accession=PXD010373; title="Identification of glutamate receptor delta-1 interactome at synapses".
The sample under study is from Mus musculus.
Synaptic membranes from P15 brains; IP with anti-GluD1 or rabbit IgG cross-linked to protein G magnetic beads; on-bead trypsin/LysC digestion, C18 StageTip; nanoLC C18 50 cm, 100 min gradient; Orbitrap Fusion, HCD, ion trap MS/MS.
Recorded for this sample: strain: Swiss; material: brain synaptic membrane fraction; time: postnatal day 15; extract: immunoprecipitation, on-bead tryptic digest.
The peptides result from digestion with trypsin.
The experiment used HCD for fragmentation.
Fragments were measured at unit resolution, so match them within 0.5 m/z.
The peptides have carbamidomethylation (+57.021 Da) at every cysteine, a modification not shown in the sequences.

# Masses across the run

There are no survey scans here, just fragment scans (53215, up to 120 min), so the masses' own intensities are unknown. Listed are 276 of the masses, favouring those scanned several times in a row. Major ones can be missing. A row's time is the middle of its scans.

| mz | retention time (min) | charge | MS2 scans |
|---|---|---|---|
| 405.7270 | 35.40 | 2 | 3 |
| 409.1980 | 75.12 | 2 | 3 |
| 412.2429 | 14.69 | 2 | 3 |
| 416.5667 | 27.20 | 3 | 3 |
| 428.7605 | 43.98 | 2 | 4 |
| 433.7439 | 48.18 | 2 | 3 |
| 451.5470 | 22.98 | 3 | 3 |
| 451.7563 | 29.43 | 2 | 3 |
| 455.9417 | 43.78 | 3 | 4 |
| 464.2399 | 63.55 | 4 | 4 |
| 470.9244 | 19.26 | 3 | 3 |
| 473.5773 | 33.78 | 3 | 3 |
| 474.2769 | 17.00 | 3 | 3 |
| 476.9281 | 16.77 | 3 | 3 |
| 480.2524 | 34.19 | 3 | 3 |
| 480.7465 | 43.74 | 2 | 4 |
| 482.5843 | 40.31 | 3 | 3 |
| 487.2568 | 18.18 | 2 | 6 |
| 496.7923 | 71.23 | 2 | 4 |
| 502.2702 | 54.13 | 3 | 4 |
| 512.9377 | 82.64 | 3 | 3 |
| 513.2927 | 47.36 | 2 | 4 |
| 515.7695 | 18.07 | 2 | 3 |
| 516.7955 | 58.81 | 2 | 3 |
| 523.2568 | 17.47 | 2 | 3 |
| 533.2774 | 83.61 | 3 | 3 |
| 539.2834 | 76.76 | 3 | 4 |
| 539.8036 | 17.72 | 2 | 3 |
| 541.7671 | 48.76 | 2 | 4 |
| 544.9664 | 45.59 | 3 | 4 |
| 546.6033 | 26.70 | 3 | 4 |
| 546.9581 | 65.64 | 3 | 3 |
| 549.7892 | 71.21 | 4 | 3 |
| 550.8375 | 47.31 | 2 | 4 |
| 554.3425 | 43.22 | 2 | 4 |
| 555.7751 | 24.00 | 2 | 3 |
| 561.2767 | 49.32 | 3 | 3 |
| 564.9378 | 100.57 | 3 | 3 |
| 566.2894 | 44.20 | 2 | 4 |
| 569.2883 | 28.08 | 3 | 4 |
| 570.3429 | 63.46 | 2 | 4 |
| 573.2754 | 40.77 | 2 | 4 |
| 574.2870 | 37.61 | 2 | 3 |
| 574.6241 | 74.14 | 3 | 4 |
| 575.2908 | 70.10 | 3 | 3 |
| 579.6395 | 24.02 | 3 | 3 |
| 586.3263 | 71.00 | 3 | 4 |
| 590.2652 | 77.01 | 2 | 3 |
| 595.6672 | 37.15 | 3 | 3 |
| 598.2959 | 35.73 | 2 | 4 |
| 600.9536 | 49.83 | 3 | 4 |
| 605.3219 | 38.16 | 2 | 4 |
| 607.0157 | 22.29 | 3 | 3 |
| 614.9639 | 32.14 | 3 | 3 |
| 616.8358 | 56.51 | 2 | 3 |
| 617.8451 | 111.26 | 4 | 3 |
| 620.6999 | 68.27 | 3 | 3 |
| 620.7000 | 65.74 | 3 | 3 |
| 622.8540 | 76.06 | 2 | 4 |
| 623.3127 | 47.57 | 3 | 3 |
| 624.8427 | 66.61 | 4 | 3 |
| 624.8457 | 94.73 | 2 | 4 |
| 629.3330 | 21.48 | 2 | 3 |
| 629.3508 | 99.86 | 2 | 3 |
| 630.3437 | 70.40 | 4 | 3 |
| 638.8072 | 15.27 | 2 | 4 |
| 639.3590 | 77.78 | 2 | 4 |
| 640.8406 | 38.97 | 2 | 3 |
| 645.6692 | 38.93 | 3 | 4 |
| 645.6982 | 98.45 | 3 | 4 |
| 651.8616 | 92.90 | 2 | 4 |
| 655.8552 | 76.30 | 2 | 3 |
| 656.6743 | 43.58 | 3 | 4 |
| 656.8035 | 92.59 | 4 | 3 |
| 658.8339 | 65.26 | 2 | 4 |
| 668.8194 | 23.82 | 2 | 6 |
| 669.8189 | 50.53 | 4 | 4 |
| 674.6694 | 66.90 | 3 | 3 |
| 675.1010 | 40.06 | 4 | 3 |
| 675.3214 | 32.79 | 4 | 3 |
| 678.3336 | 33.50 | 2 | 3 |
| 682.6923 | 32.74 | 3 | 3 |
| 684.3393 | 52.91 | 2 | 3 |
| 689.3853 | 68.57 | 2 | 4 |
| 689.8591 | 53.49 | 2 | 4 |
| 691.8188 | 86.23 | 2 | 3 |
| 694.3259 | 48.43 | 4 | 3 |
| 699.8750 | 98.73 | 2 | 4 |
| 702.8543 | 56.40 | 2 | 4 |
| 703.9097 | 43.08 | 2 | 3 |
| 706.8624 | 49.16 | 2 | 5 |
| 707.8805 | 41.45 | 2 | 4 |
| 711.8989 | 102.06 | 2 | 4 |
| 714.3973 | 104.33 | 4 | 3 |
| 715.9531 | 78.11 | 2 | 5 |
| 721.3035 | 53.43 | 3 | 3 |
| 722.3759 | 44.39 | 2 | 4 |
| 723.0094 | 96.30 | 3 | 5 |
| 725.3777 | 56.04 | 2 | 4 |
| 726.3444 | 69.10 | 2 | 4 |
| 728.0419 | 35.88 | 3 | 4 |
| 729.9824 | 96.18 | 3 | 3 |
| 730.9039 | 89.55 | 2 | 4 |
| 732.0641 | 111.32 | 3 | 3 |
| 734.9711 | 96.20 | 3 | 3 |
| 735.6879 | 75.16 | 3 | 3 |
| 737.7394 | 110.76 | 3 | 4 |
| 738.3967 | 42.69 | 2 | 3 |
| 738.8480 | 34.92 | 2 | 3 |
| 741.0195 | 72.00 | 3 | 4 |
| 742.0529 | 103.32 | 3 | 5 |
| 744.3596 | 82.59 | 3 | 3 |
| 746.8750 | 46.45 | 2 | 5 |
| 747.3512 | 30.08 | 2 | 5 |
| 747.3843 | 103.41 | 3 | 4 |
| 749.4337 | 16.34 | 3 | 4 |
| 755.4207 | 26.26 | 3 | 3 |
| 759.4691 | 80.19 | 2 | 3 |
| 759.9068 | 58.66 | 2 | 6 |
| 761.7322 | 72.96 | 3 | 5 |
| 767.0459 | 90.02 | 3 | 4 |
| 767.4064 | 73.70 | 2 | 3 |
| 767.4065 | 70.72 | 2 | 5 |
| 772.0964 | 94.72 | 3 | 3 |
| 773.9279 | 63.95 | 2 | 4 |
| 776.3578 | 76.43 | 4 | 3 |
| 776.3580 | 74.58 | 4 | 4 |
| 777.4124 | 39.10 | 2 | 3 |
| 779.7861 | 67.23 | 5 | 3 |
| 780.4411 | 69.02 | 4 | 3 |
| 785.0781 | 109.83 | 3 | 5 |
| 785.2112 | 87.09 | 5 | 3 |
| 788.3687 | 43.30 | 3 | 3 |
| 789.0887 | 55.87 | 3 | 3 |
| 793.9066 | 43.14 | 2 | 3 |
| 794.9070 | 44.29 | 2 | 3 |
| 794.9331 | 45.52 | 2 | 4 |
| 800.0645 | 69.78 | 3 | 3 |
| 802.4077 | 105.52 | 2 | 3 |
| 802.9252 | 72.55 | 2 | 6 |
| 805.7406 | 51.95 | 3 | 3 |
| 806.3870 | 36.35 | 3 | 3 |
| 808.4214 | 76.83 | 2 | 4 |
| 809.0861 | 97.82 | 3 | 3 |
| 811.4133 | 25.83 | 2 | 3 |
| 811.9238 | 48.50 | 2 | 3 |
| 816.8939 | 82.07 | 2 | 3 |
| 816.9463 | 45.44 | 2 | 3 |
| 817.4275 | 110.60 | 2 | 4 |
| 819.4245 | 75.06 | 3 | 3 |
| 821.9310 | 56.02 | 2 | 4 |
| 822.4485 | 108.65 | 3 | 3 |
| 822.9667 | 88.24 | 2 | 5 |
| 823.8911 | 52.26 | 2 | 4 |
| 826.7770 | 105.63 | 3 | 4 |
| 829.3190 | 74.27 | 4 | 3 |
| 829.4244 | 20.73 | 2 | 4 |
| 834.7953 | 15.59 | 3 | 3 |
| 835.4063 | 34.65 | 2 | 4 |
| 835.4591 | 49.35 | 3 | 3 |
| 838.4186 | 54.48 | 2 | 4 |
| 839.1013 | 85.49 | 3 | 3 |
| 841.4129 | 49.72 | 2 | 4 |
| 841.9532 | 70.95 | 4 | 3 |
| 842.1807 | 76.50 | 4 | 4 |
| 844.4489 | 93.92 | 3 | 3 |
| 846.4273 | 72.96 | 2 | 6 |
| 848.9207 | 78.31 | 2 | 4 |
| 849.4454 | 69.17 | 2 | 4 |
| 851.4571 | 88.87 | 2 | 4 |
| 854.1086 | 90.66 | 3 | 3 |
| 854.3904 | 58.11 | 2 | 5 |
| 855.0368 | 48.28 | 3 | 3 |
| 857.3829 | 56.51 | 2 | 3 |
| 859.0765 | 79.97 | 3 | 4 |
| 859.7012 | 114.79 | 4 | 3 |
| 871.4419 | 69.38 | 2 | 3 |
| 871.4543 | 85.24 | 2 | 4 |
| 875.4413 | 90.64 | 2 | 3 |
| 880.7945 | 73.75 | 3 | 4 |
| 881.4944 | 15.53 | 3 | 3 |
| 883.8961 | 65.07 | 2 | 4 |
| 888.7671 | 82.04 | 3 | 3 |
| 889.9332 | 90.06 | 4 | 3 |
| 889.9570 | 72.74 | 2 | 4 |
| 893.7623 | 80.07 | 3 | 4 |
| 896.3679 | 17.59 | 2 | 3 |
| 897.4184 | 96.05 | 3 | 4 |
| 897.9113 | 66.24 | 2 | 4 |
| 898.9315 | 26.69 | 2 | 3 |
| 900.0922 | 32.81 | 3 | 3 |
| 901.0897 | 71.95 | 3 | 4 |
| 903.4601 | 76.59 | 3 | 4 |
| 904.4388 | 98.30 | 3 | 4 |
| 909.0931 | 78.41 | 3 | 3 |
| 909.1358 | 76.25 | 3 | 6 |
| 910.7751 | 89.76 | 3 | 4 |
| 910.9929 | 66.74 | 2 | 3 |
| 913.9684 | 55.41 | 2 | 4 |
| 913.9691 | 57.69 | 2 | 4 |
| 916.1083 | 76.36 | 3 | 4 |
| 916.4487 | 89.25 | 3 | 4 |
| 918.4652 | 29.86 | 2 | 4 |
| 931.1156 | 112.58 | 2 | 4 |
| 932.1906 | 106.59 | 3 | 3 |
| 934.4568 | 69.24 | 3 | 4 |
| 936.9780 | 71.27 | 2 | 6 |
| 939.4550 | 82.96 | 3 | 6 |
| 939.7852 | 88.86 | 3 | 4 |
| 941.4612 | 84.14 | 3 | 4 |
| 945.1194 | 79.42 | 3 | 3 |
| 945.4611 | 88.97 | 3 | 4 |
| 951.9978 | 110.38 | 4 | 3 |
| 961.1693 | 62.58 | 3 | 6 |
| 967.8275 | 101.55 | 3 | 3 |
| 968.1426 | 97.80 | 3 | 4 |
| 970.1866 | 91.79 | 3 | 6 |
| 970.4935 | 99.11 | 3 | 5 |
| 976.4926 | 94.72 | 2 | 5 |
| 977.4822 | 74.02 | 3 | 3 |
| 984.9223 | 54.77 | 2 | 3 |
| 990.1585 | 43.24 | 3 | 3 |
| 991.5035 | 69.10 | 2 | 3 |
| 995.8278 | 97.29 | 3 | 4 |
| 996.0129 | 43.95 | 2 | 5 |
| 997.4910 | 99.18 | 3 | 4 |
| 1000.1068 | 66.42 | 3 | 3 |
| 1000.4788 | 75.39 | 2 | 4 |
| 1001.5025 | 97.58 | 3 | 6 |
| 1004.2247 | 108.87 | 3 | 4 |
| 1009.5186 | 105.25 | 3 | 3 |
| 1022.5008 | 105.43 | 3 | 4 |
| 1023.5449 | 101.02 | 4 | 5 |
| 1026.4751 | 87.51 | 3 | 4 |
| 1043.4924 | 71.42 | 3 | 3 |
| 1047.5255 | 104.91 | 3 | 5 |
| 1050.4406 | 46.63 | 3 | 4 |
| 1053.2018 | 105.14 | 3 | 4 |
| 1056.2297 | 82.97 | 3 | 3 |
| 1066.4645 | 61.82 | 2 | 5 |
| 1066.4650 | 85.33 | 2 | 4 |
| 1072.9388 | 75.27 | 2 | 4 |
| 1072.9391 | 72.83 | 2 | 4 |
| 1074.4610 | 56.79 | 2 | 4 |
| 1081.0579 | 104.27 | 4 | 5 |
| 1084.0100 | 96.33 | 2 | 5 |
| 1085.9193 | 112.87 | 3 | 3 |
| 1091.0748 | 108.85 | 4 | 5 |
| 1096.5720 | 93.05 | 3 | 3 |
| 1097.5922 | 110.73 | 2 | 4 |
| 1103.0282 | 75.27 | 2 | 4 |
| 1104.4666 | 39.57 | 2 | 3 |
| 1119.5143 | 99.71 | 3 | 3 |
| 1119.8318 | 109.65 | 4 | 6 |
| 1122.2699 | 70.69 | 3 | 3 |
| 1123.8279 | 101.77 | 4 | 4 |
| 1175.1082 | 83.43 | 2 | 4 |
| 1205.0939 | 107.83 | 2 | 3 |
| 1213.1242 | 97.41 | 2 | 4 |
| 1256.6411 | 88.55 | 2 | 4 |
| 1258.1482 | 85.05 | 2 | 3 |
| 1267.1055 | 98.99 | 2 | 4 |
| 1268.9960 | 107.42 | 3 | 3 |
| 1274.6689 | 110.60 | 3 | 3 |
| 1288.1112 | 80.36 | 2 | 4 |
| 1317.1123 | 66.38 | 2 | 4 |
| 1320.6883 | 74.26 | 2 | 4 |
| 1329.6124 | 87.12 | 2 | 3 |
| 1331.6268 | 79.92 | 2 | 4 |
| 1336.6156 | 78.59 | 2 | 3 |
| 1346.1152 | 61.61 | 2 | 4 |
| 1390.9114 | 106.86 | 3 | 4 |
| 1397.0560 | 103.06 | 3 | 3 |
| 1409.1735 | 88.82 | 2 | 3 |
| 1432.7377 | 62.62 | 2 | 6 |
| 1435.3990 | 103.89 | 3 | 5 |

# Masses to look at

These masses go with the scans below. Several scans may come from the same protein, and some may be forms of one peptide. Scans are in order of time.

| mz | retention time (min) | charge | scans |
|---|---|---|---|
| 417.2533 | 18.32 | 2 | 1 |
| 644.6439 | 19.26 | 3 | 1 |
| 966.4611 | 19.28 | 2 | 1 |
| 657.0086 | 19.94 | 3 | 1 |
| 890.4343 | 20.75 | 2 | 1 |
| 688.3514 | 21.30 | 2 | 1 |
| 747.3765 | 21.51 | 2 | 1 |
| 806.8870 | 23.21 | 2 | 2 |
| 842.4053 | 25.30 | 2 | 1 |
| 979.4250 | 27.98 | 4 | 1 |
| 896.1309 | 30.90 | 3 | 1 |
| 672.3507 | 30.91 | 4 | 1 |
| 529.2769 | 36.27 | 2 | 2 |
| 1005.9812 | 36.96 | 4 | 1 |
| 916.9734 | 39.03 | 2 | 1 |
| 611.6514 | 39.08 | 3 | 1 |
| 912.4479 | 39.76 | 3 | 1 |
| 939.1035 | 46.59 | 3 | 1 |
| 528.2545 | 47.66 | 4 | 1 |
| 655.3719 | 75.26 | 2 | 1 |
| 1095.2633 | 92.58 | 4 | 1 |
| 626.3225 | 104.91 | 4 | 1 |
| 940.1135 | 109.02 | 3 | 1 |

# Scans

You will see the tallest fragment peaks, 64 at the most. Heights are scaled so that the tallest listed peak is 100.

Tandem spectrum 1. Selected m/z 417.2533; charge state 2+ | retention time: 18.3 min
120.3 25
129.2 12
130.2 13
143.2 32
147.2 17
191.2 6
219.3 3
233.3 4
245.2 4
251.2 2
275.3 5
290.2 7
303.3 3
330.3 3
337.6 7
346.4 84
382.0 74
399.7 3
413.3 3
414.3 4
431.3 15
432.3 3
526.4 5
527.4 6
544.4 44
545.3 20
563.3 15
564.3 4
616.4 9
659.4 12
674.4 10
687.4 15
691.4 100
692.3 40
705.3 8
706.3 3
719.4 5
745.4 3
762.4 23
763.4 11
What it could be:
  AAFIRGAK, high, 99%
Source protein: Synaptic vesicle glycoprotein 2A (Sv2a, Q9JIS5)
Annotated peaks:
120.3 → immonium F
143.2 → b2
147.2 → y1
275.3 → y3
290.2 → b3
346.4 → y6^2
382.0 → y7^2
413.3 → y4-H2O
414.3 → y4-NH3
431.3 → y4
432.3 → y4 M+1
526.4 → y5-H2O
527.4 → y5-NH3
544.4 → y5
545.3 → y5 M+1
616.4 → b6
659.4 → a7
674.4 → y6-NH3
687.4 → b7
691.4 → y6
692.3 → y6 M+1
745.4 → y7-NH3
762.4 → y7
763.4 → y7 M+1

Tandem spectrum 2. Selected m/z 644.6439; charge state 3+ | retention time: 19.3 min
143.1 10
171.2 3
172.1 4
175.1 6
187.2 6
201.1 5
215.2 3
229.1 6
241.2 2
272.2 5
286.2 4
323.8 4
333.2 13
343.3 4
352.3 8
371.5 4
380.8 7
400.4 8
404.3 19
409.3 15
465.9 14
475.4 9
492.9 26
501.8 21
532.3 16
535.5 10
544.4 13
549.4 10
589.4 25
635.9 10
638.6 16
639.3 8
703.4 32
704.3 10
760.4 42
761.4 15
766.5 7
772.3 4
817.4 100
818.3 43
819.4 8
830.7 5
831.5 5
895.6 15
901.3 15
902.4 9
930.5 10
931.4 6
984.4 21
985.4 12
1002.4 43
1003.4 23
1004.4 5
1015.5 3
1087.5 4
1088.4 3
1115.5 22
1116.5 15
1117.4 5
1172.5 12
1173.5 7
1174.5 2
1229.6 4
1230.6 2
What it could be:
  AAEEARGSETLGGGGGGAAGTR, high, 99%
Source protein: Sodium- and chloride-dependent GABA transporter 3 (Slc6a11, P31650)
Annotated peaks:
143.1 → b2
175.1 → y1
201.1 → b4^2
272.2 → b3
323.8 → y8^2
333.2 → y3
352.3 → y9^2
380.8 → y10^2
400.4 → y11-H2O^2
404.3 → y4
409.3 → y11^2
465.9 → y12^2
475.4 → y5
501.8 → b10^2
532.3 → y6
549.4 → b11-H2O^2
589.4 → y7
638.6 → p-H2O^3
703.4 → y9
704.3 → y9 M+1
760.4 → y10
761.4 → y10 M+1
766.5 → y18^2
772.3 → b8
817.4 → y11
818.3 → y11 M+1
895.6 → y20^2
901.3 → b9
902.4 → b9 M+1
930.5 → y12
931.4 → y12 M+1
984.4 → b10-H2O
1002.4 → b10
1003.4 → b10 M+1
1115.5 → b11
1116.5 → b11 M+1
1172.5 → b12
1173.5 → b12 M+1
1229.6 → b13

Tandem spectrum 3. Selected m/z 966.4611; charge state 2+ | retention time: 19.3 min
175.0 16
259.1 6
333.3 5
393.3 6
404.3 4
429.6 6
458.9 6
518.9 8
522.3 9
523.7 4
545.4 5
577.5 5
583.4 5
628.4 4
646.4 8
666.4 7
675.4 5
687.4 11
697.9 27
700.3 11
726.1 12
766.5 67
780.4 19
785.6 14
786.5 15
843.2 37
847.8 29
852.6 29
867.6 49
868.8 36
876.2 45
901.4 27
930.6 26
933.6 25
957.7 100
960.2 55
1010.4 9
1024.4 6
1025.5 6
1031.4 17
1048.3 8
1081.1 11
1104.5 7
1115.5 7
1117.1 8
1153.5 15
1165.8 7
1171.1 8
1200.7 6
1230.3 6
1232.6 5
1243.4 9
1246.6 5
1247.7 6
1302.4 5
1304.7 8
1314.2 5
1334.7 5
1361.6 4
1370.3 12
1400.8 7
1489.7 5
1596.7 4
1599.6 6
Same neutral mass as scan 2, at another charge and at about the same time. Recurring here: scan 2's b9, b11, y1, y3, y4, y12 and y18^2.
What it could be:
  AAEEARGSETLGGGGGGAAGTR, high, 99%
Source protein: Sodium- and chloride-dependent GABA transporter 3 (Slc6a11, P31650)
Annotated peaks:
175.0 → y1
259.1 → y2-NH3
333.3 → y3
404.3 → y4
646.4 → y8
766.5 → y18^2
901.4 → b9
930.6 → y12
957.7 → p-H2O^2
1031.4 → y13
1115.5 → b11
1247.7 → y15
1304.7 → y16
1400.8 → b16
1599.6 → b19

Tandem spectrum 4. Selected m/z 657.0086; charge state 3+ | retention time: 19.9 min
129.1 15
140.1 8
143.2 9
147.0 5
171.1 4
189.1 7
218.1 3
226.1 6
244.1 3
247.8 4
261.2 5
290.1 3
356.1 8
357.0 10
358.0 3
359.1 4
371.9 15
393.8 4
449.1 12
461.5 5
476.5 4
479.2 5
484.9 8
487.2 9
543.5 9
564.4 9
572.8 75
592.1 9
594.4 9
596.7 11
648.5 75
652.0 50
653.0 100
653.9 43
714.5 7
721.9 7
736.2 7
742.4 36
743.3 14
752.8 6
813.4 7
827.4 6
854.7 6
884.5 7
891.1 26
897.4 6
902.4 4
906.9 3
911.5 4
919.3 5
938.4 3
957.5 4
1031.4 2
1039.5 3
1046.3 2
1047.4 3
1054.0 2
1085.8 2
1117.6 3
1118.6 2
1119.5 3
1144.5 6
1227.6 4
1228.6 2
What it could be:
  STPTRGQTQQAAPSAPGSVK, fairly high, 90%
Source protein: Protein sidekick-2 (Sdk2, Q6V4S5)
Annotated peaks:
129.1 → y1-H2O
147.0 → y1
171.1 → b2-H2O
189.1 → b2
371.9 → y8^2
487.2 → y5
543.5 → b10^2
594.4 → y18^3
742.4 → y8
743.3 → y8 M+1
813.4 → y9
884.5 → y10
891.1 → y18^2
957.5 → b9
1227.6 → b12
1228.6 → b12 M+1

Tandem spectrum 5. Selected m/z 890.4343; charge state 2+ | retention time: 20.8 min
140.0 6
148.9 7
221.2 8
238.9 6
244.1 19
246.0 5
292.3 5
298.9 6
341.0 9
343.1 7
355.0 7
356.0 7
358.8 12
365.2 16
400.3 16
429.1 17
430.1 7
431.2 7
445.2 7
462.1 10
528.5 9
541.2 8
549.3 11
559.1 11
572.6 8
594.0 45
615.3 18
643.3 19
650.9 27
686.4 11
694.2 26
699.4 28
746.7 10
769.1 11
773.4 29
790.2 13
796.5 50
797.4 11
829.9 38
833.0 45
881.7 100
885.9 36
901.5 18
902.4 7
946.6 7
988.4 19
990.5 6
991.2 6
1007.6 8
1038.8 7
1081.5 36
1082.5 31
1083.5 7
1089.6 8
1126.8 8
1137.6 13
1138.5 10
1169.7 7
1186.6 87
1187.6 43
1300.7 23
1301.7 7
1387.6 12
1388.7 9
What it could be:
  STGFSNPTSQSASQRPK, high, 99%
Source protein: Coiled-coil domain containing 28A (Ccdc28a, Q3UFK1)
Annotated peaks:
244.1 → y2
246.0 → b3
365.2 → a4
400.3 → y3
462.1 → b5-H2O
528.5 → y4
594.0 → y11^2
615.3 → y5
650.9 → y12^2
686.4 → y6
694.2 → y13^2
769.1 → b15^2
773.4 → y7
796.5 → y15^2
881.7 → p-H2O^2
901.5 → y8
902.4 → y8 M+1
988.4 → y9
1007.6 → b10
1089.6 → y10
1169.7 → y11-NH3
1186.6 → y11
1187.6 → y11 M+1
1300.7 → y12
1301.7 → y12 M+1
1387.6 → y13
1388.7 → y13 M+1

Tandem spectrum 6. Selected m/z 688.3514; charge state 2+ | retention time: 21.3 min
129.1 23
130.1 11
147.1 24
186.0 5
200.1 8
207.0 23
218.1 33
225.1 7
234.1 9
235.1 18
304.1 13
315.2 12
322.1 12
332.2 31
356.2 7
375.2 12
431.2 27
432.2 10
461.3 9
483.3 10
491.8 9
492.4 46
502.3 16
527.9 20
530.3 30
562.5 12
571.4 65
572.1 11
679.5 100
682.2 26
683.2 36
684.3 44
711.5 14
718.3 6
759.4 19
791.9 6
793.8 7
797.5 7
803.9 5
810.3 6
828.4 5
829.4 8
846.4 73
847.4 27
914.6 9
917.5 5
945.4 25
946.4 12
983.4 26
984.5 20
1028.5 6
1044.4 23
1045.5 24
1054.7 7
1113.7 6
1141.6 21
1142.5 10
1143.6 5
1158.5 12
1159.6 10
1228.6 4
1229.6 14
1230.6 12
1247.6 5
What it could be:
  SFSAHSTQVVNAK, high, 99%
Source protein: Coiled-coil domain containing 28A (Ccdc28a, Q3UFK1)
Annotated peaks:
129.1 → y1-H2O
147.1 → y1
200.1 → y2-H2O
207.0 → a2
218.1 → y2
235.1 → b2
304.1 → b3-H2O
315.2 → y3-NH3
322.1 → b3
332.2 → y3
375.2 → b4-H2O
431.2 → y4
432.2 → y4 M+1
483.3 → y9-H2O^2
492.4 → y9^2
502.3 → a5
527.9 → y10^2
530.3 → b5 or y5
562.5 → y11-H2O^2
571.4 → y11^2
679.5 → p-H2O^2
718.3 → b7
759.4 → y7
829.4 → y8-NH3 or b8-NH3
846.4 → y8 or b8
917.5 → a9
945.4 → b9
946.4 → b9 M+1
983.4 → y9
984.5 → y9 M+1
1044.4 → b10
1054.7 → y10
1141.6 → y11
1142.5 → y11 M+1
1158.5 → b11
1159.6 → b11 M+1
1229.6 → b12
1230.6 → b12 M+1

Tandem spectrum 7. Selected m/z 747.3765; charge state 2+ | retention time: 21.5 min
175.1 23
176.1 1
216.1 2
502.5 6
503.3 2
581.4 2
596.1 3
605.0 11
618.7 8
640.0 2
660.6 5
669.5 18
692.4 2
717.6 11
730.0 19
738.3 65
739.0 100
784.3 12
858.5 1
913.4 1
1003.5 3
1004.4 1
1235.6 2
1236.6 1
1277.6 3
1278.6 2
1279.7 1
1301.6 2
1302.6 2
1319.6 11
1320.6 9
What it could be:
  GLDRVQDEYSRR, fairly high, 90%
Source protein: Synaptic vesicle glycoprotein 2A (Sv2a, Q9JIS5)
Annotated peaks:
175.1 → y1
581.4 → y4
596.1 → y9-H2O^2
605.0 → y9^2
660.6 → b11^2
669.5 → b6
738.3 → p-H2O^2
784.3 → b7
913.4 → b8
1301.6 → b11-H2O
1302.6 → b11-NH3
1319.6 → b11
1320.6 → b11 M+1

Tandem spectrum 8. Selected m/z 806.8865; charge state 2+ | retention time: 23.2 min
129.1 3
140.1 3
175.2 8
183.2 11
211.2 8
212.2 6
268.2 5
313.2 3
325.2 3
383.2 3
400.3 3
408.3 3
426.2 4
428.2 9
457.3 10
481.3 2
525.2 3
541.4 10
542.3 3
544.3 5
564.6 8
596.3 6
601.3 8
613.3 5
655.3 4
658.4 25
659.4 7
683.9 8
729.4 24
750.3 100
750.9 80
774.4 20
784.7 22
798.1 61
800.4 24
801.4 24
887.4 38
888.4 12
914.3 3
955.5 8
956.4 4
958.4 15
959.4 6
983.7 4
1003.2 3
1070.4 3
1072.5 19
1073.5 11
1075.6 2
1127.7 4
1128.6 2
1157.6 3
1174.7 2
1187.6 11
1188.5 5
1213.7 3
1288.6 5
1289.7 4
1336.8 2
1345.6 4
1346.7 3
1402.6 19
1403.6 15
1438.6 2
What it could be:
  LPGGTDNASAAGGSGPQR, high, 99%
Source protein: Neuronal pentraxin receptor (Nptxr, B9EIV5)
Annotated peaks:
175.2 → y1
183.2 → a2
211.2 → b2
268.2 → b3
325.2 → b4
383.2 → y3-NH3
400.3 → y3
408.3 → b5-H2O
426.2 → b5
457.3 → y4
541.4 → b6
542.3 → b6 M+1
544.3 → y5
601.3 → y6
655.3 → b7
658.4 → y7
659.4 → y7 M+1
729.4 → y8
750.3 → y17^2
798.1 → p-H2O^2
800.4 → y9
887.4 → y10
888.4 → y10 M+1
955.5 → b11
956.4 → b11 M+1
958.4 → y11
959.4 → y11 M+1
1072.5 → y12
1073.5 → y12 M+1
1187.6 → y13
1188.5 → y13 M+1
1288.6 → y14
1289.7 → y14 M+1
1345.6 → y15
1346.7 → y15 M+1
1402.6 → y16
1403.6 → y16 M+1
1438.6 → b17

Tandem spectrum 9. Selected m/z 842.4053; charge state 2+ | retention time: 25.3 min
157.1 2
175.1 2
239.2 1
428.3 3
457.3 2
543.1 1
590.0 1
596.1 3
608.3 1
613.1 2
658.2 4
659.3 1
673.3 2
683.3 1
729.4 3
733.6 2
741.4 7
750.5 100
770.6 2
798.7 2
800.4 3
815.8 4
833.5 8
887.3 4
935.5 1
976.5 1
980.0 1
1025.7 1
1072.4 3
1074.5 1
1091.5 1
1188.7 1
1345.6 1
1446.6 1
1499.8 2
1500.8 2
Against scan 8, this peptide measures about 71.04 Da heavier. The peaks in common include that scan's y1, y4, y7, y8, y9, y10, y12 and y17^2.
What it could be:
  ALPGGTDNASAAGGSGPQR, high, 99%
Source protein: Neuronal pentraxin receptor (Nptxr, B9EIV5)
Annotated peaks:
175.1 → y1
457.3 → y4
658.2 → y7
659.3 → y7 M+1
729.4 → y8
741.4 → y17-H2O^2
750.5 → y17^2
800.4 → y9
833.5 → p-H2O^2
887.3 → y10
1072.4 → y12
1499.8 → y17
1500.8 → y17 M+1

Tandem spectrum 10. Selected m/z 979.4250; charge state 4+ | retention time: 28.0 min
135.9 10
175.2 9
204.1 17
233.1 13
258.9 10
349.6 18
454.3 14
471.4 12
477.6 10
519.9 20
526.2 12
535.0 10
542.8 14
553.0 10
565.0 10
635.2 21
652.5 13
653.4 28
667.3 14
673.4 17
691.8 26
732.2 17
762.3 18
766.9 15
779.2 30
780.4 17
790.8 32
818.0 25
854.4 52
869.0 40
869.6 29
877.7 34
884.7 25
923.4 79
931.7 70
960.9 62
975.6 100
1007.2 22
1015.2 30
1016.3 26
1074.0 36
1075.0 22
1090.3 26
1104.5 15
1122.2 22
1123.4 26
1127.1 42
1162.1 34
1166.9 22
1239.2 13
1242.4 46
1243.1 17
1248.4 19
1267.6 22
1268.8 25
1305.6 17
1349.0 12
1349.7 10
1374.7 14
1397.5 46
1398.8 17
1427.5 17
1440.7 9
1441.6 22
What it could be:
  HGSGSGQSSSYSPYGSGSGWSSSRGPYESGSGHSSGLGHR, fairly high, 90%
Source protein: Hornerin (HRNR, Q86YZ3, Homo sapiens), a common contaminant
Annotated peaks:
135.9 → immonium Y
175.2 → y1
349.6 → b8^2
454.3 → y9^2
526.2 → y11^2
691.8 → b14^2
854.4 → b10-H2O
931.7 → y28^3
960.9 → y29^3
1015.2 → y30^3
1104.5 → b12-H2O
1123.4 → y22^2
1166.9 → y23^2
1267.6 → y13
1349.0 → y27^2
1397.5 → y28^2
1440.7 → y29^2

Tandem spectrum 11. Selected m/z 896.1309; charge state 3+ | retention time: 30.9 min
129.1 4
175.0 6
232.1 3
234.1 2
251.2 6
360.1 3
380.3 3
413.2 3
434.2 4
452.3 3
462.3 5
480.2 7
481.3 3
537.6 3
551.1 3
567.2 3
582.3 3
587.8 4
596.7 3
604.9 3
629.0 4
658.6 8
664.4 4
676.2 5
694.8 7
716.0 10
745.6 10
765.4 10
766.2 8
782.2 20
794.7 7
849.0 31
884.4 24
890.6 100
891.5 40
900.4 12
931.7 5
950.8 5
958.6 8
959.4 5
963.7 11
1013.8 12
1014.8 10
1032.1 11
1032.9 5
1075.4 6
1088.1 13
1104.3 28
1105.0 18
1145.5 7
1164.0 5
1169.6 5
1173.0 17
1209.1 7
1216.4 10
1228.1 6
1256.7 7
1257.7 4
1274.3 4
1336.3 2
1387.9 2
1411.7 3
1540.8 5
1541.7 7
What it could be:
  AALSHGSHQQRQEVEKELNALQGR, high, 99%
Source protein: Neuronal pentraxin receptor (Nptxr, B9EIV5)
Annotated peaks:
175.0 → y1
232.1 → y2
360.1 → y3
462.3 → b5-H2O
480.2 → b5
481.3 → b5 M+1
629.0 → y11^2
716.0 → b13^2
765.4 → b14^2
782.2 → y20^3
849.0 → y22^3
900.4 → y8
958.6 → b17^2
963.7 → y16^2
1032.1 → y17^2
1075.4 → y18^2
1104.3 → y19^2
1173.0 → y20^2
1216.4 → y21^2
1228.1 → b22^2

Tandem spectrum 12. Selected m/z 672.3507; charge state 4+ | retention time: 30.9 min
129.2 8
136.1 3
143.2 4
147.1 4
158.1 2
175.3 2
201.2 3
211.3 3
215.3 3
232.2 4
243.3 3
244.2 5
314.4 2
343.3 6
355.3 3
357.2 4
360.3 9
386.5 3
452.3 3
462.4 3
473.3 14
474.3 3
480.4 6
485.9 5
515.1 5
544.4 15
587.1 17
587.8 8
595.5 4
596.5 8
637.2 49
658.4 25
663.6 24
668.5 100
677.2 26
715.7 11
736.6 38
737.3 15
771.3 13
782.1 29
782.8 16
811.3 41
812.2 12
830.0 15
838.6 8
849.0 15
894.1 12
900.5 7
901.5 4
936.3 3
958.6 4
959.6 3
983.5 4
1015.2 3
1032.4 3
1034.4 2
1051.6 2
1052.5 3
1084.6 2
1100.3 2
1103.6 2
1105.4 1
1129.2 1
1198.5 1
The same neutral mass as scan 11, in a different charge state and at about the same time. The peaks in common include scan 11's b5, b17^2, y1, y2, y3, y8, y20^3 and y22^3.
What it could be:
  AALSHGSHQQRQEVEKELNALQGR, high, 99%
Source protein: Neuronal pentraxin receptor (Nptxr, B9EIV5)
Annotated peaks:
143.2 → b2
158.1 → y1-NH3
175.3 → y1
232.2 → y2
360.3 → y3
386.5 → y7^2
452.3 → a5
462.4 → b5-H2O
473.3 → y4
474.3 → y4 M+1
480.4 → b5
544.4 → y5
658.4 → y6
677.2 → b18^3
736.6 → y19^3
771.3 → y7
782.1 → y20^3
811.3 → y21^3
830.0 → b15^2
849.0 → y22^3
894.1 → b16^2
900.5 → y8
901.5 → y8 M+1
958.6 → b17^2
1015.2 → b18^2

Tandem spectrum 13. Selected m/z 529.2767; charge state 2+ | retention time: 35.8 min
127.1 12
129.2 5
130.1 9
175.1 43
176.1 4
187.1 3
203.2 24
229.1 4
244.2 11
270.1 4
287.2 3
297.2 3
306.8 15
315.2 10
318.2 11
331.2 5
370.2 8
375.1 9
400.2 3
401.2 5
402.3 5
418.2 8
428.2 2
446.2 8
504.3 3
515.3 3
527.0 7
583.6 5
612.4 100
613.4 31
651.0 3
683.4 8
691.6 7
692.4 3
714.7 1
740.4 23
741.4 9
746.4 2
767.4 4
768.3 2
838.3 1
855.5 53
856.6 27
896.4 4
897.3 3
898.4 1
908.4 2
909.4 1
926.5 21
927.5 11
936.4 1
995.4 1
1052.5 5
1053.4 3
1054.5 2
What it could be:
  MADGAPLAGVR, high, 99%
Source protein: Synaptic vesicle glycoprotein 2A (Sv2a, Q9JIS5)
Annotated peaks:
175.1 → y1 or a2
203.2 → b2
306.8 → y6^2
318.2 → b3
331.2 → y3
375.1 → b4
402.3 → y4
418.2 → a5
428.2 → b5-H2O
446.2 → b5
515.3 → y5
612.4 → y6
613.4 → y6 M+1
683.4 → y7
740.4 → y8
741.4 → y8 M+1
767.4 → b9-NH3
768.3 → b9-NH3 M+1
855.5 → y9
856.6 → y9 M+1
926.5 → y10
927.5 → y10 M+1

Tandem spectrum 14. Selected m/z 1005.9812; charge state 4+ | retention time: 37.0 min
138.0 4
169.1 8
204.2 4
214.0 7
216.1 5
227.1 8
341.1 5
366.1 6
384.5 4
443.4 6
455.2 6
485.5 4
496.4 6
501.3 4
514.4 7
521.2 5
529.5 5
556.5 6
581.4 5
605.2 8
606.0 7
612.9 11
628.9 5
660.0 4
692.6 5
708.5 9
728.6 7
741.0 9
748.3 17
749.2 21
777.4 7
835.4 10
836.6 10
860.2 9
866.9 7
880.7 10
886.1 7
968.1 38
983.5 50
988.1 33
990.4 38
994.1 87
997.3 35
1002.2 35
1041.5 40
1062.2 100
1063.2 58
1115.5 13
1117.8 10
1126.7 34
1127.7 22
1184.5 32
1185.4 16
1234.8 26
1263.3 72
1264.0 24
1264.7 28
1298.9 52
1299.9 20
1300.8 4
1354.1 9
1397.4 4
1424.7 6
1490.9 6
What it could be:
  VNTKAPETEAPASQAGTDEPEPEGTAVQVQENQDTRPK via the M+1 peak, low, 50%
  VNTKAPETEAPASQAGTDEPEPEGTAVQ(+0.98)VQENQDTRPK, very low, 20%
  VNTKAPETEAPASQAGTDEPEPEGTAVQVQEN(+0.98)QDTRPK, very low, 5%
Source protein: Melanoma-associated antigen D1 (Maged2, Q9ER67), if the peptide is right
Annotated peaks, assuming the first:
214.0 → b2
227.1 → y2-NH3
443.4 → b4
496.4 → b5-H2O
501.3 → y4
514.4 → b5
521.2 → b10^2
605.2 → b12^2
708.5 → y19^3
748.3 → b15^2
860.2 → y24-H2O^3
994.1 → y28^3
1041.5 → b10
1062.2 → y19^2
1115.5 → y9
1117.8 → y20-H2O^2
1126.7 → y20^2
1184.5 → y21^2
1234.8 → y22^2
1263.3 → y23^2
1298.9 → y24^2
1354.1 → y25-H2O^2 or y25-NH3^2
1424.7 → b14

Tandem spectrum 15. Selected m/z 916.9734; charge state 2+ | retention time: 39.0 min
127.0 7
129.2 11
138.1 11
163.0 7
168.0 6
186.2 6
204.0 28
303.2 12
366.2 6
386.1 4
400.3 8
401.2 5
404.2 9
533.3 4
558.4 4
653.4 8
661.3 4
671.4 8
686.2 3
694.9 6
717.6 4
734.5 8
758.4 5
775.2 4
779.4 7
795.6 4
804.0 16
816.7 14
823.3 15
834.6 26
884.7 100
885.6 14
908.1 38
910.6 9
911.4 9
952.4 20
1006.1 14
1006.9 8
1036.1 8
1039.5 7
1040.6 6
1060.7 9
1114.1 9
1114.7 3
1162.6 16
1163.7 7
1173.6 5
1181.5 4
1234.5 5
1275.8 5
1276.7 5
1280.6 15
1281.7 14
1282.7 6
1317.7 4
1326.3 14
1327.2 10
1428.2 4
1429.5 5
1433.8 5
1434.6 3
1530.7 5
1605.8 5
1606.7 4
What it could be:
  VKGDGTISAITEKETHF, high, 99%
Source protein: Sodium- and chloride-dependent GABA transporter 3 (Slc6a11, P31650)
Annotated peaks:
303.2 → y2
386.1 → y3-H2O
400.3 → b4
404.2 → y3
533.3 → y4
558.4 → b6
653.4 → b7-H2O
661.3 → y5
671.4 → b7
717.6 → y13^2
758.4 → b8
775.2 → y14^2
834.6 → b16^2
908.1 → p-H2O^2
1162.6 → y10
1163.7 → y10 M+1
1275.8 → y11
1276.7 → y11 M+1
1433.8 → y13
1434.6 → y13 M+1
1605.8 → y15
1606.7 → y15 M+1

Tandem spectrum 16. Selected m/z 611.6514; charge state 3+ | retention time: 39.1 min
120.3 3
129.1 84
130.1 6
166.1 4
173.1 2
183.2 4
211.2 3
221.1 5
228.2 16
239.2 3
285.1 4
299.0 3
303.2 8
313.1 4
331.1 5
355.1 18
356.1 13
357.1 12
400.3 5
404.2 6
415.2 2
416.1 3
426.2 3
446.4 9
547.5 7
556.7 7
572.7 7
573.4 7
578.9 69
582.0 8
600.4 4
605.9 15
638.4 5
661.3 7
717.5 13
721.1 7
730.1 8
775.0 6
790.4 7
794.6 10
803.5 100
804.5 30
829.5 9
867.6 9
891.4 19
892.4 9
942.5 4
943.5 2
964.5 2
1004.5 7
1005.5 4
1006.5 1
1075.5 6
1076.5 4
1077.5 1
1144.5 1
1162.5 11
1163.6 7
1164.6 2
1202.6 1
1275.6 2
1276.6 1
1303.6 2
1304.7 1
The same neutral mass as scan 15, in a different charge state and at about the same time. Recurring here: that scan's b4, y2, y3, y5, y10, y11, y13^2 and y14^2.
What it could be:
  VKGDGTISAITEKETHF, high, 99%
Source protein: Sodium- and chloride-dependent GABA transporter 3 (Slc6a11, P31650)
Annotated peaks:
166.1 → y1
211.2 → b2-NH3
228.2 → b2
303.2 → y2
331.1 → y5^2
400.3 → b4
404.2 → y3
415.2 → b9^2
446.4 → y7^2
578.9 → y16^3
582.0 → y10^2
605.9 → p-H2O^3
638.4 → y11^2
661.3 → y5
717.5 → y13^2
775.0 → y14^2
790.4 → y6
794.6 → y15-H2O^2
803.5 → y15^2
829.5 → b9
867.6 → y16^2
891.4 → y7
892.4 → y7 M+1
942.5 → b10
943.5 → b10 M+1
1004.5 → y8
1005.5 → y8 M+1
1075.5 → y9
1076.5 → y9 M+1
1162.5 → y10
1163.6 → y10 M+1
1275.6 → y11
1276.6 → y11 M+1

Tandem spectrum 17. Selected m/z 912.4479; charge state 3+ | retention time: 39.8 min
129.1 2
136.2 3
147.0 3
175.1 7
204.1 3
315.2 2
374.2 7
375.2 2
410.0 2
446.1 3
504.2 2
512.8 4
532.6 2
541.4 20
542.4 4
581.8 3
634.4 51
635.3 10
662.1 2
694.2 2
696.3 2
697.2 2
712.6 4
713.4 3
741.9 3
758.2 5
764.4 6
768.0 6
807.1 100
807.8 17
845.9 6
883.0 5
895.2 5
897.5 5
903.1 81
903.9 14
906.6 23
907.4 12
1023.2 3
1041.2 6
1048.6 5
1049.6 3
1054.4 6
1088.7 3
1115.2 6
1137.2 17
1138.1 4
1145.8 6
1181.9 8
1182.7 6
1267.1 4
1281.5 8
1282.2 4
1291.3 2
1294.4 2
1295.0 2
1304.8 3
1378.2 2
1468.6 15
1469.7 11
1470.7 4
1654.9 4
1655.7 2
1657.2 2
What it could be:
  MADGAPLAGVRGGLSDGEGPPGGRGEAQR, fairly high, 90%
Source protein: Synaptic vesicle glycoprotein 2A (Sv2a, Q9JIS5)
Annotated peaks:
374.2 → y3
446.1 → b5
512.8 → y10^2
541.4 → y11^2 or y17-H2O^3
694.2 → y22^3
807.1 → y26^3
906.6 → p-H2O^3
1145.8 → y24^2
1267.1 → y27^2
1281.5 → b28^2
1468.6 → b16
1654.9 → b18
1655.7 → b18 M+1

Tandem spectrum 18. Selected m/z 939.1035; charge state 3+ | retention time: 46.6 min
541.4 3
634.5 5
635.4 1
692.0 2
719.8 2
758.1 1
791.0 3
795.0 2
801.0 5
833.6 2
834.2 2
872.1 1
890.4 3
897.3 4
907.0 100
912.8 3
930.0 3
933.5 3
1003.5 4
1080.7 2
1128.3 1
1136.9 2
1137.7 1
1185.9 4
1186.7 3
What it could be:
  MADGAPLAGVRGGLS(+79.97)DGEGPPGGRGEAQR, medium, 75%
Source protein: Synaptic vesicle glycoprotein 2A (Sv2a, Q9JIS5), if the peptide is right
Annotated peaks:
791.0 → y24^3
833.6 → y26^3
1185.9 → y24^2

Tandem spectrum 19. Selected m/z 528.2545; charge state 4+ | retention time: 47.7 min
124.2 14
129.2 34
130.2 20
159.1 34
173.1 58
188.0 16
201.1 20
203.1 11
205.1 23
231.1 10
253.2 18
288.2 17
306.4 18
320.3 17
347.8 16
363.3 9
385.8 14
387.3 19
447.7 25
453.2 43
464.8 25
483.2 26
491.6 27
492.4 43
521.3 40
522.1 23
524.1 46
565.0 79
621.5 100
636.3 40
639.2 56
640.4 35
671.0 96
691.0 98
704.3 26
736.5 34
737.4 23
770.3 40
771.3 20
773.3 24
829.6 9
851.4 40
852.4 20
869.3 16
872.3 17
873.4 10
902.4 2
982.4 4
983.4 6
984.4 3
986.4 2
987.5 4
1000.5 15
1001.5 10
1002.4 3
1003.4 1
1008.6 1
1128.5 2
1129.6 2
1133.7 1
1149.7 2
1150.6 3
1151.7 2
What it could be:
  HDEAWMVLKQVHDTNMR, high, 99%
Source protein: Synaptic vesicle glycoprotein 2A (Sv2a, Q9JIS5)
Annotated peaks:
159.1 → immonium W
253.2 → b2
288.2 → y2-H2O
320.3 → b5^2
385.8 → b6^2
387.3 → y6^2
447.7 → y11^3
453.2 → b4
521.3 → y4
524.1 → p-H2O^4
565.0 → y9^2
621.5 → y10^2
636.3 → y5
639.2 → b5
671.0 → y11^2
736.5 → y12^2
770.3 → b6
771.3 → b6 M+1
773.3 → y6
829.6 → y13^2
869.3 → b7
872.3 → y7
873.4 → y7 M+1
982.4 → b8
983.4 → y8-NH3
984.4 → y8-NH3 M+1
1000.5 → y8
1001.5 → y8 M+1
1128.5 → y9
1129.6 → y9 M+1

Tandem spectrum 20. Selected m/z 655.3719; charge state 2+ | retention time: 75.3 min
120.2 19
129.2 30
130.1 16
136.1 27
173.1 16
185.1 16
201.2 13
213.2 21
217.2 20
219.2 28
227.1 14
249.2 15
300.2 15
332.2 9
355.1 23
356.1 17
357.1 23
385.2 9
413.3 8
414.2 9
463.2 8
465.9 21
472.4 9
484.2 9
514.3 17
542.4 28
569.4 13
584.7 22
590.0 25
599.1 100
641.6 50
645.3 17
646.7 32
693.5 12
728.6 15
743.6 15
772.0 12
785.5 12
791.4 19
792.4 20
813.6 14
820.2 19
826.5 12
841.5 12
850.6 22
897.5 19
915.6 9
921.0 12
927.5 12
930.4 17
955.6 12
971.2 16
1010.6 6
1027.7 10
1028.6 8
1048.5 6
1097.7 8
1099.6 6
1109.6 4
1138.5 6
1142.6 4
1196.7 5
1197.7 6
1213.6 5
What it could be: no reliable match

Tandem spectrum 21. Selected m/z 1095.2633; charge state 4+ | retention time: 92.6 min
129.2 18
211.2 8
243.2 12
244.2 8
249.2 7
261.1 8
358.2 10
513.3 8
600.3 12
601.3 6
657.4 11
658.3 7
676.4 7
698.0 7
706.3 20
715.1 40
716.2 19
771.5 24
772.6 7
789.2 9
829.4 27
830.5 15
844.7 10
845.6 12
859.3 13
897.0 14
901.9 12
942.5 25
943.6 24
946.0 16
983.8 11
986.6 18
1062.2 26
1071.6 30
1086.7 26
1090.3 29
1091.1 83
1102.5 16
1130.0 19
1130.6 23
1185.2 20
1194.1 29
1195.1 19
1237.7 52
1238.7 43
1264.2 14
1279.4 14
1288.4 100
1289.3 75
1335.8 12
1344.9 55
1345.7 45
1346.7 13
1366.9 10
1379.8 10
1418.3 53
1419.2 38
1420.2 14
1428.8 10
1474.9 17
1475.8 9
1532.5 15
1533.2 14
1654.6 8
What it could be:
  KLSEEEILENQDLFLTSEATDYGRQLHDDYFYHDEL via the M+2 peak, high, 98%
Source protein: Reticulocalbin-2 (Rcn2, Q8BP92)
Annotated peaks:
243.2 → y2-H2O
261.1 → y2
358.2 → y3-H2O
513.3 → y4
657.4 → b11^2
676.4 → y5
715.1 → b12^2
771.5 → b13^2
829.4 → b7
830.5 → b7 M+1
859.3 → y21^3
897.0 → y22^3
901.9 → b15^2
942.5 → b8
946.0 → y23^3
983.8 → y24^3
1071.6 → b9
1086.7 → b19-H2O^2 or b28-H2O^3
1090.3 → p-H2O^4
1102.5 → y27^3
1130.0 → y18^2
1185.2 → y19-H2O^2 or b30^3
1194.1 → y19^2
1237.7 → y20^2
1264.2 → y31^3
1288.4 → y21^2
1344.9 → y22^2
1418.3 → y23^2
1428.8 → b12
1474.9 → y24^2
1532.5 → y25^2

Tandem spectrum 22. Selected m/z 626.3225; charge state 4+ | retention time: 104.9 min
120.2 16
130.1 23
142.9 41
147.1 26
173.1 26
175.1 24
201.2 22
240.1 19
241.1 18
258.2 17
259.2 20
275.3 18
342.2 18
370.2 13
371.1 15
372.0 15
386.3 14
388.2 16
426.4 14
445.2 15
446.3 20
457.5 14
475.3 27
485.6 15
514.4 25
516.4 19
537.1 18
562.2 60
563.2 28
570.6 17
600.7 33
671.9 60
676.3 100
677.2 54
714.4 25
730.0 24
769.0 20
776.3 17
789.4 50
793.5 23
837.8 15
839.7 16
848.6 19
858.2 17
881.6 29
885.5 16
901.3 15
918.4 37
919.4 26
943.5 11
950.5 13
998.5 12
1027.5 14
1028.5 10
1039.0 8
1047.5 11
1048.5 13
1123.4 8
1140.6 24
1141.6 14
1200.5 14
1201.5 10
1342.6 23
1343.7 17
What it could be:
  AASDANLDRLLSDLEELNSSIQK, high, 99%
Source protein: Coiled-coil domain containing 28A (Ccdc28a, Q3UFK1)
Annotated peaks:
130.1 → y1-NH3
142.9 → b2
147.1 → y1
370.2 → y3-H2O
388.2 → y3 or a5
475.3 → y4
514.4 → b10^2
562.2 → y5
563.2 → y5 M+1
570.6 → b11^2
671.9 → b13^2
676.3 → y6
677.2 → y6 M+1
789.4 → y7
848.6 → b16-H2O^2
918.4 → y8
919.4 → y8 M+1
1027.5 → b10
1028.5 → b10 M+1
1047.5 → y9
1140.6 → b11
1141.6 → b11 M+1
1342.6 → b13
1343.7 → b13 M+1

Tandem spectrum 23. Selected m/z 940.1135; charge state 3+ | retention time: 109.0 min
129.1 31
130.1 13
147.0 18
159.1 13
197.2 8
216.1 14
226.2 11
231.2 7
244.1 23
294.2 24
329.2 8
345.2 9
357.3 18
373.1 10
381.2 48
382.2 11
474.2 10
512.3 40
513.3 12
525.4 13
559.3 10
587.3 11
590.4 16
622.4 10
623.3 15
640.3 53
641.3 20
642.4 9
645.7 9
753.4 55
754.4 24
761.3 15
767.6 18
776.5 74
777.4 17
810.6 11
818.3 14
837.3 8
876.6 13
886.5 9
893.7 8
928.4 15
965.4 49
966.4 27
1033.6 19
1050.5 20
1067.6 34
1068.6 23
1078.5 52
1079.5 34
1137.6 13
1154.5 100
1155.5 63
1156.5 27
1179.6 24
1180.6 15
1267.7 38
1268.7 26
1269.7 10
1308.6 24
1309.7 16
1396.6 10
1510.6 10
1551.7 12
What it could be:
  KIDSDSDGFLTENELSQWIQMSFK, high, 99%
Source protein: Reticulocalbin-2 (Rcn2, Q8BP92)
Annotated peaks:
129.1 → y1-H2O
147.0 → y1
159.1 → immonium W
294.2 → y2
329.2 → a3
357.3 → b3
381.2 → y3
382.2 → y3 M+1
512.3 → y4
513.3 → y4 M+1
559.3 → b5
590.4 → b11^2
622.4 → y5-H2O
623.3 → y5-NH3
640.3 → y5
641.3 → y5 M+1
753.4 → y6
754.4 → y6 M+1
761.3 → b7
767.6 → b14-H2O^2
776.5 → b14^2
818.3 → b8
876.6 → b16^2
965.4 → b9
966.4 → b9 M+1
1033.6 → b18^2
1050.5 → y8-NH3 or a10
1067.6 → y8
1068.6 → y8 M+1
1078.5 → b10
1079.5 → b10 M+1
1137.6 → y9-NH3
1154.5 → y9
1155.5 → y9 M+1
1179.6 → b11
1180.6 → b11 M+1
1267.7 → y10
1268.7 → y10 M+1
1308.6 → b12
1309.7 → b12 M+1
1396.6 → y11
1510.6 → y12
1551.7 → b14

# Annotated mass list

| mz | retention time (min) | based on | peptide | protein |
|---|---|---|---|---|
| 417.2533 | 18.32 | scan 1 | AAFIRGAK | Sv2a |
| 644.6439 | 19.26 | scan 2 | AAEEARGSETLGGGGGGAAGTR | Slc6a11 |
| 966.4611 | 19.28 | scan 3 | AAEEARGSETLGGGGGGAAGTR | Slc6a11 |
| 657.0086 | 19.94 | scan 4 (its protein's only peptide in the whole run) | STPTRGQTQQAAPSAPGSVK | Sdk2 (rests on one peptide) |
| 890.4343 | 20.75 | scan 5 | STGFSNPTSQSASQRPK | Ccdc28a |
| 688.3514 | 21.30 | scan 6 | SFSAHSTQVVNAK | Ccdc28a |
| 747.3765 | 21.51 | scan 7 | GLDRVQDEYSRR | Sv2a |
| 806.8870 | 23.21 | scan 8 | LPGGTDNASAAGGSGPQR | Nptxr |
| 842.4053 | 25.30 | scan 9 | ALPGGTDNASAAGGSGPQR | Nptxr |
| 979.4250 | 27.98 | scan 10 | HGSGSGQSSSYSPYGSGSGWSSSRGPYESGSGHSSGLGHR | HRNR of Homo sapiens, a contaminant |
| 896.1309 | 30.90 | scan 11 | AALSHGSHQQRQEVEKELNALQGR | Nptxr |
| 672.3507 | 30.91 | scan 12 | AALSHGSHQQRQEVEKELNALQGR | Nptxr |
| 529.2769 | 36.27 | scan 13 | MADGAPLAGVR | Sv2a |
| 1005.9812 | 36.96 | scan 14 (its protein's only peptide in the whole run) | VNTKAPETEAPASQAGTDEPEPEGTAVQVQENQDTRPK via the M+1 peak (only a guess) | Maged2, if the peptide is right (rests on one peptide) |
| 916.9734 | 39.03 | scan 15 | VKGDGTISAITEKETHF | Slc6a11 |
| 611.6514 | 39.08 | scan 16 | VKGDGTISAITEKETHF | Slc6a11 |
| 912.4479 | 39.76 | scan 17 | MADGAPLAGVRGGLSDGEGPPGGRGEAQR | Sv2a |
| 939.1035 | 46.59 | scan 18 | MADGAPLAGVRGGLS(+79.97)DGEGPPGGRGEAQR (uncertain) | Sv2a, if the peptide is right |
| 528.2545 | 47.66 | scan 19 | HDEAWMVLKQVHDTNMR | Sv2a |
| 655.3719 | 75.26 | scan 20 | unknown | - |
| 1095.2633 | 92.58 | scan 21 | KLSEEEILENQDLFLTSEATDYGRQLHDDYFYHDEL via the M+2 peak | Rcn2 |
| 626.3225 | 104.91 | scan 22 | AASDANLDRLLSDLEELNSSIQK | Ccdc28a |
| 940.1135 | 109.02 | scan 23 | KIDSDSDGFLTENELSQWIQMSFK | Rcn2 |

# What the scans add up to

- Scans 1, 7, 13, 17 and 19: 5 peptides of Synaptic vesicle glycoprotein 2A (Sv2a, Q9JIS5). These scans cover residues 9-16, 33-44, 113-141 and 367-383 of its 742 residues. Scan 18 may belong here too.
- Scans 2, 3, 15 and 16: 2 peptides of Sodium- and chloride-dependent GABA transporter 3 (Slc6a11, P31650). These scans cover residues 14-35 and 611-627 of its 627 residues.
- Scans 5, 6 and 22: 3 peptides of Coiled-coil domain containing 28A (Ccdc28a, Q3UFK1). These scans cover residues 13-25, 34-50 and 147-169 of its 184 residues.
- Scans 8, 9, 11 and 12: 3 peptides of Neuronal pentraxin receptor (Nptxr, B9EIV5). These scans cover residues 35-53 and 244-267 of its 490 residues.
- Scans 21 and 23: 2 peptides of Reticulocalbin-2 (Rcn2, Q8BP92). These scans cover residues 75-98 and 285-320 of its 320 residues.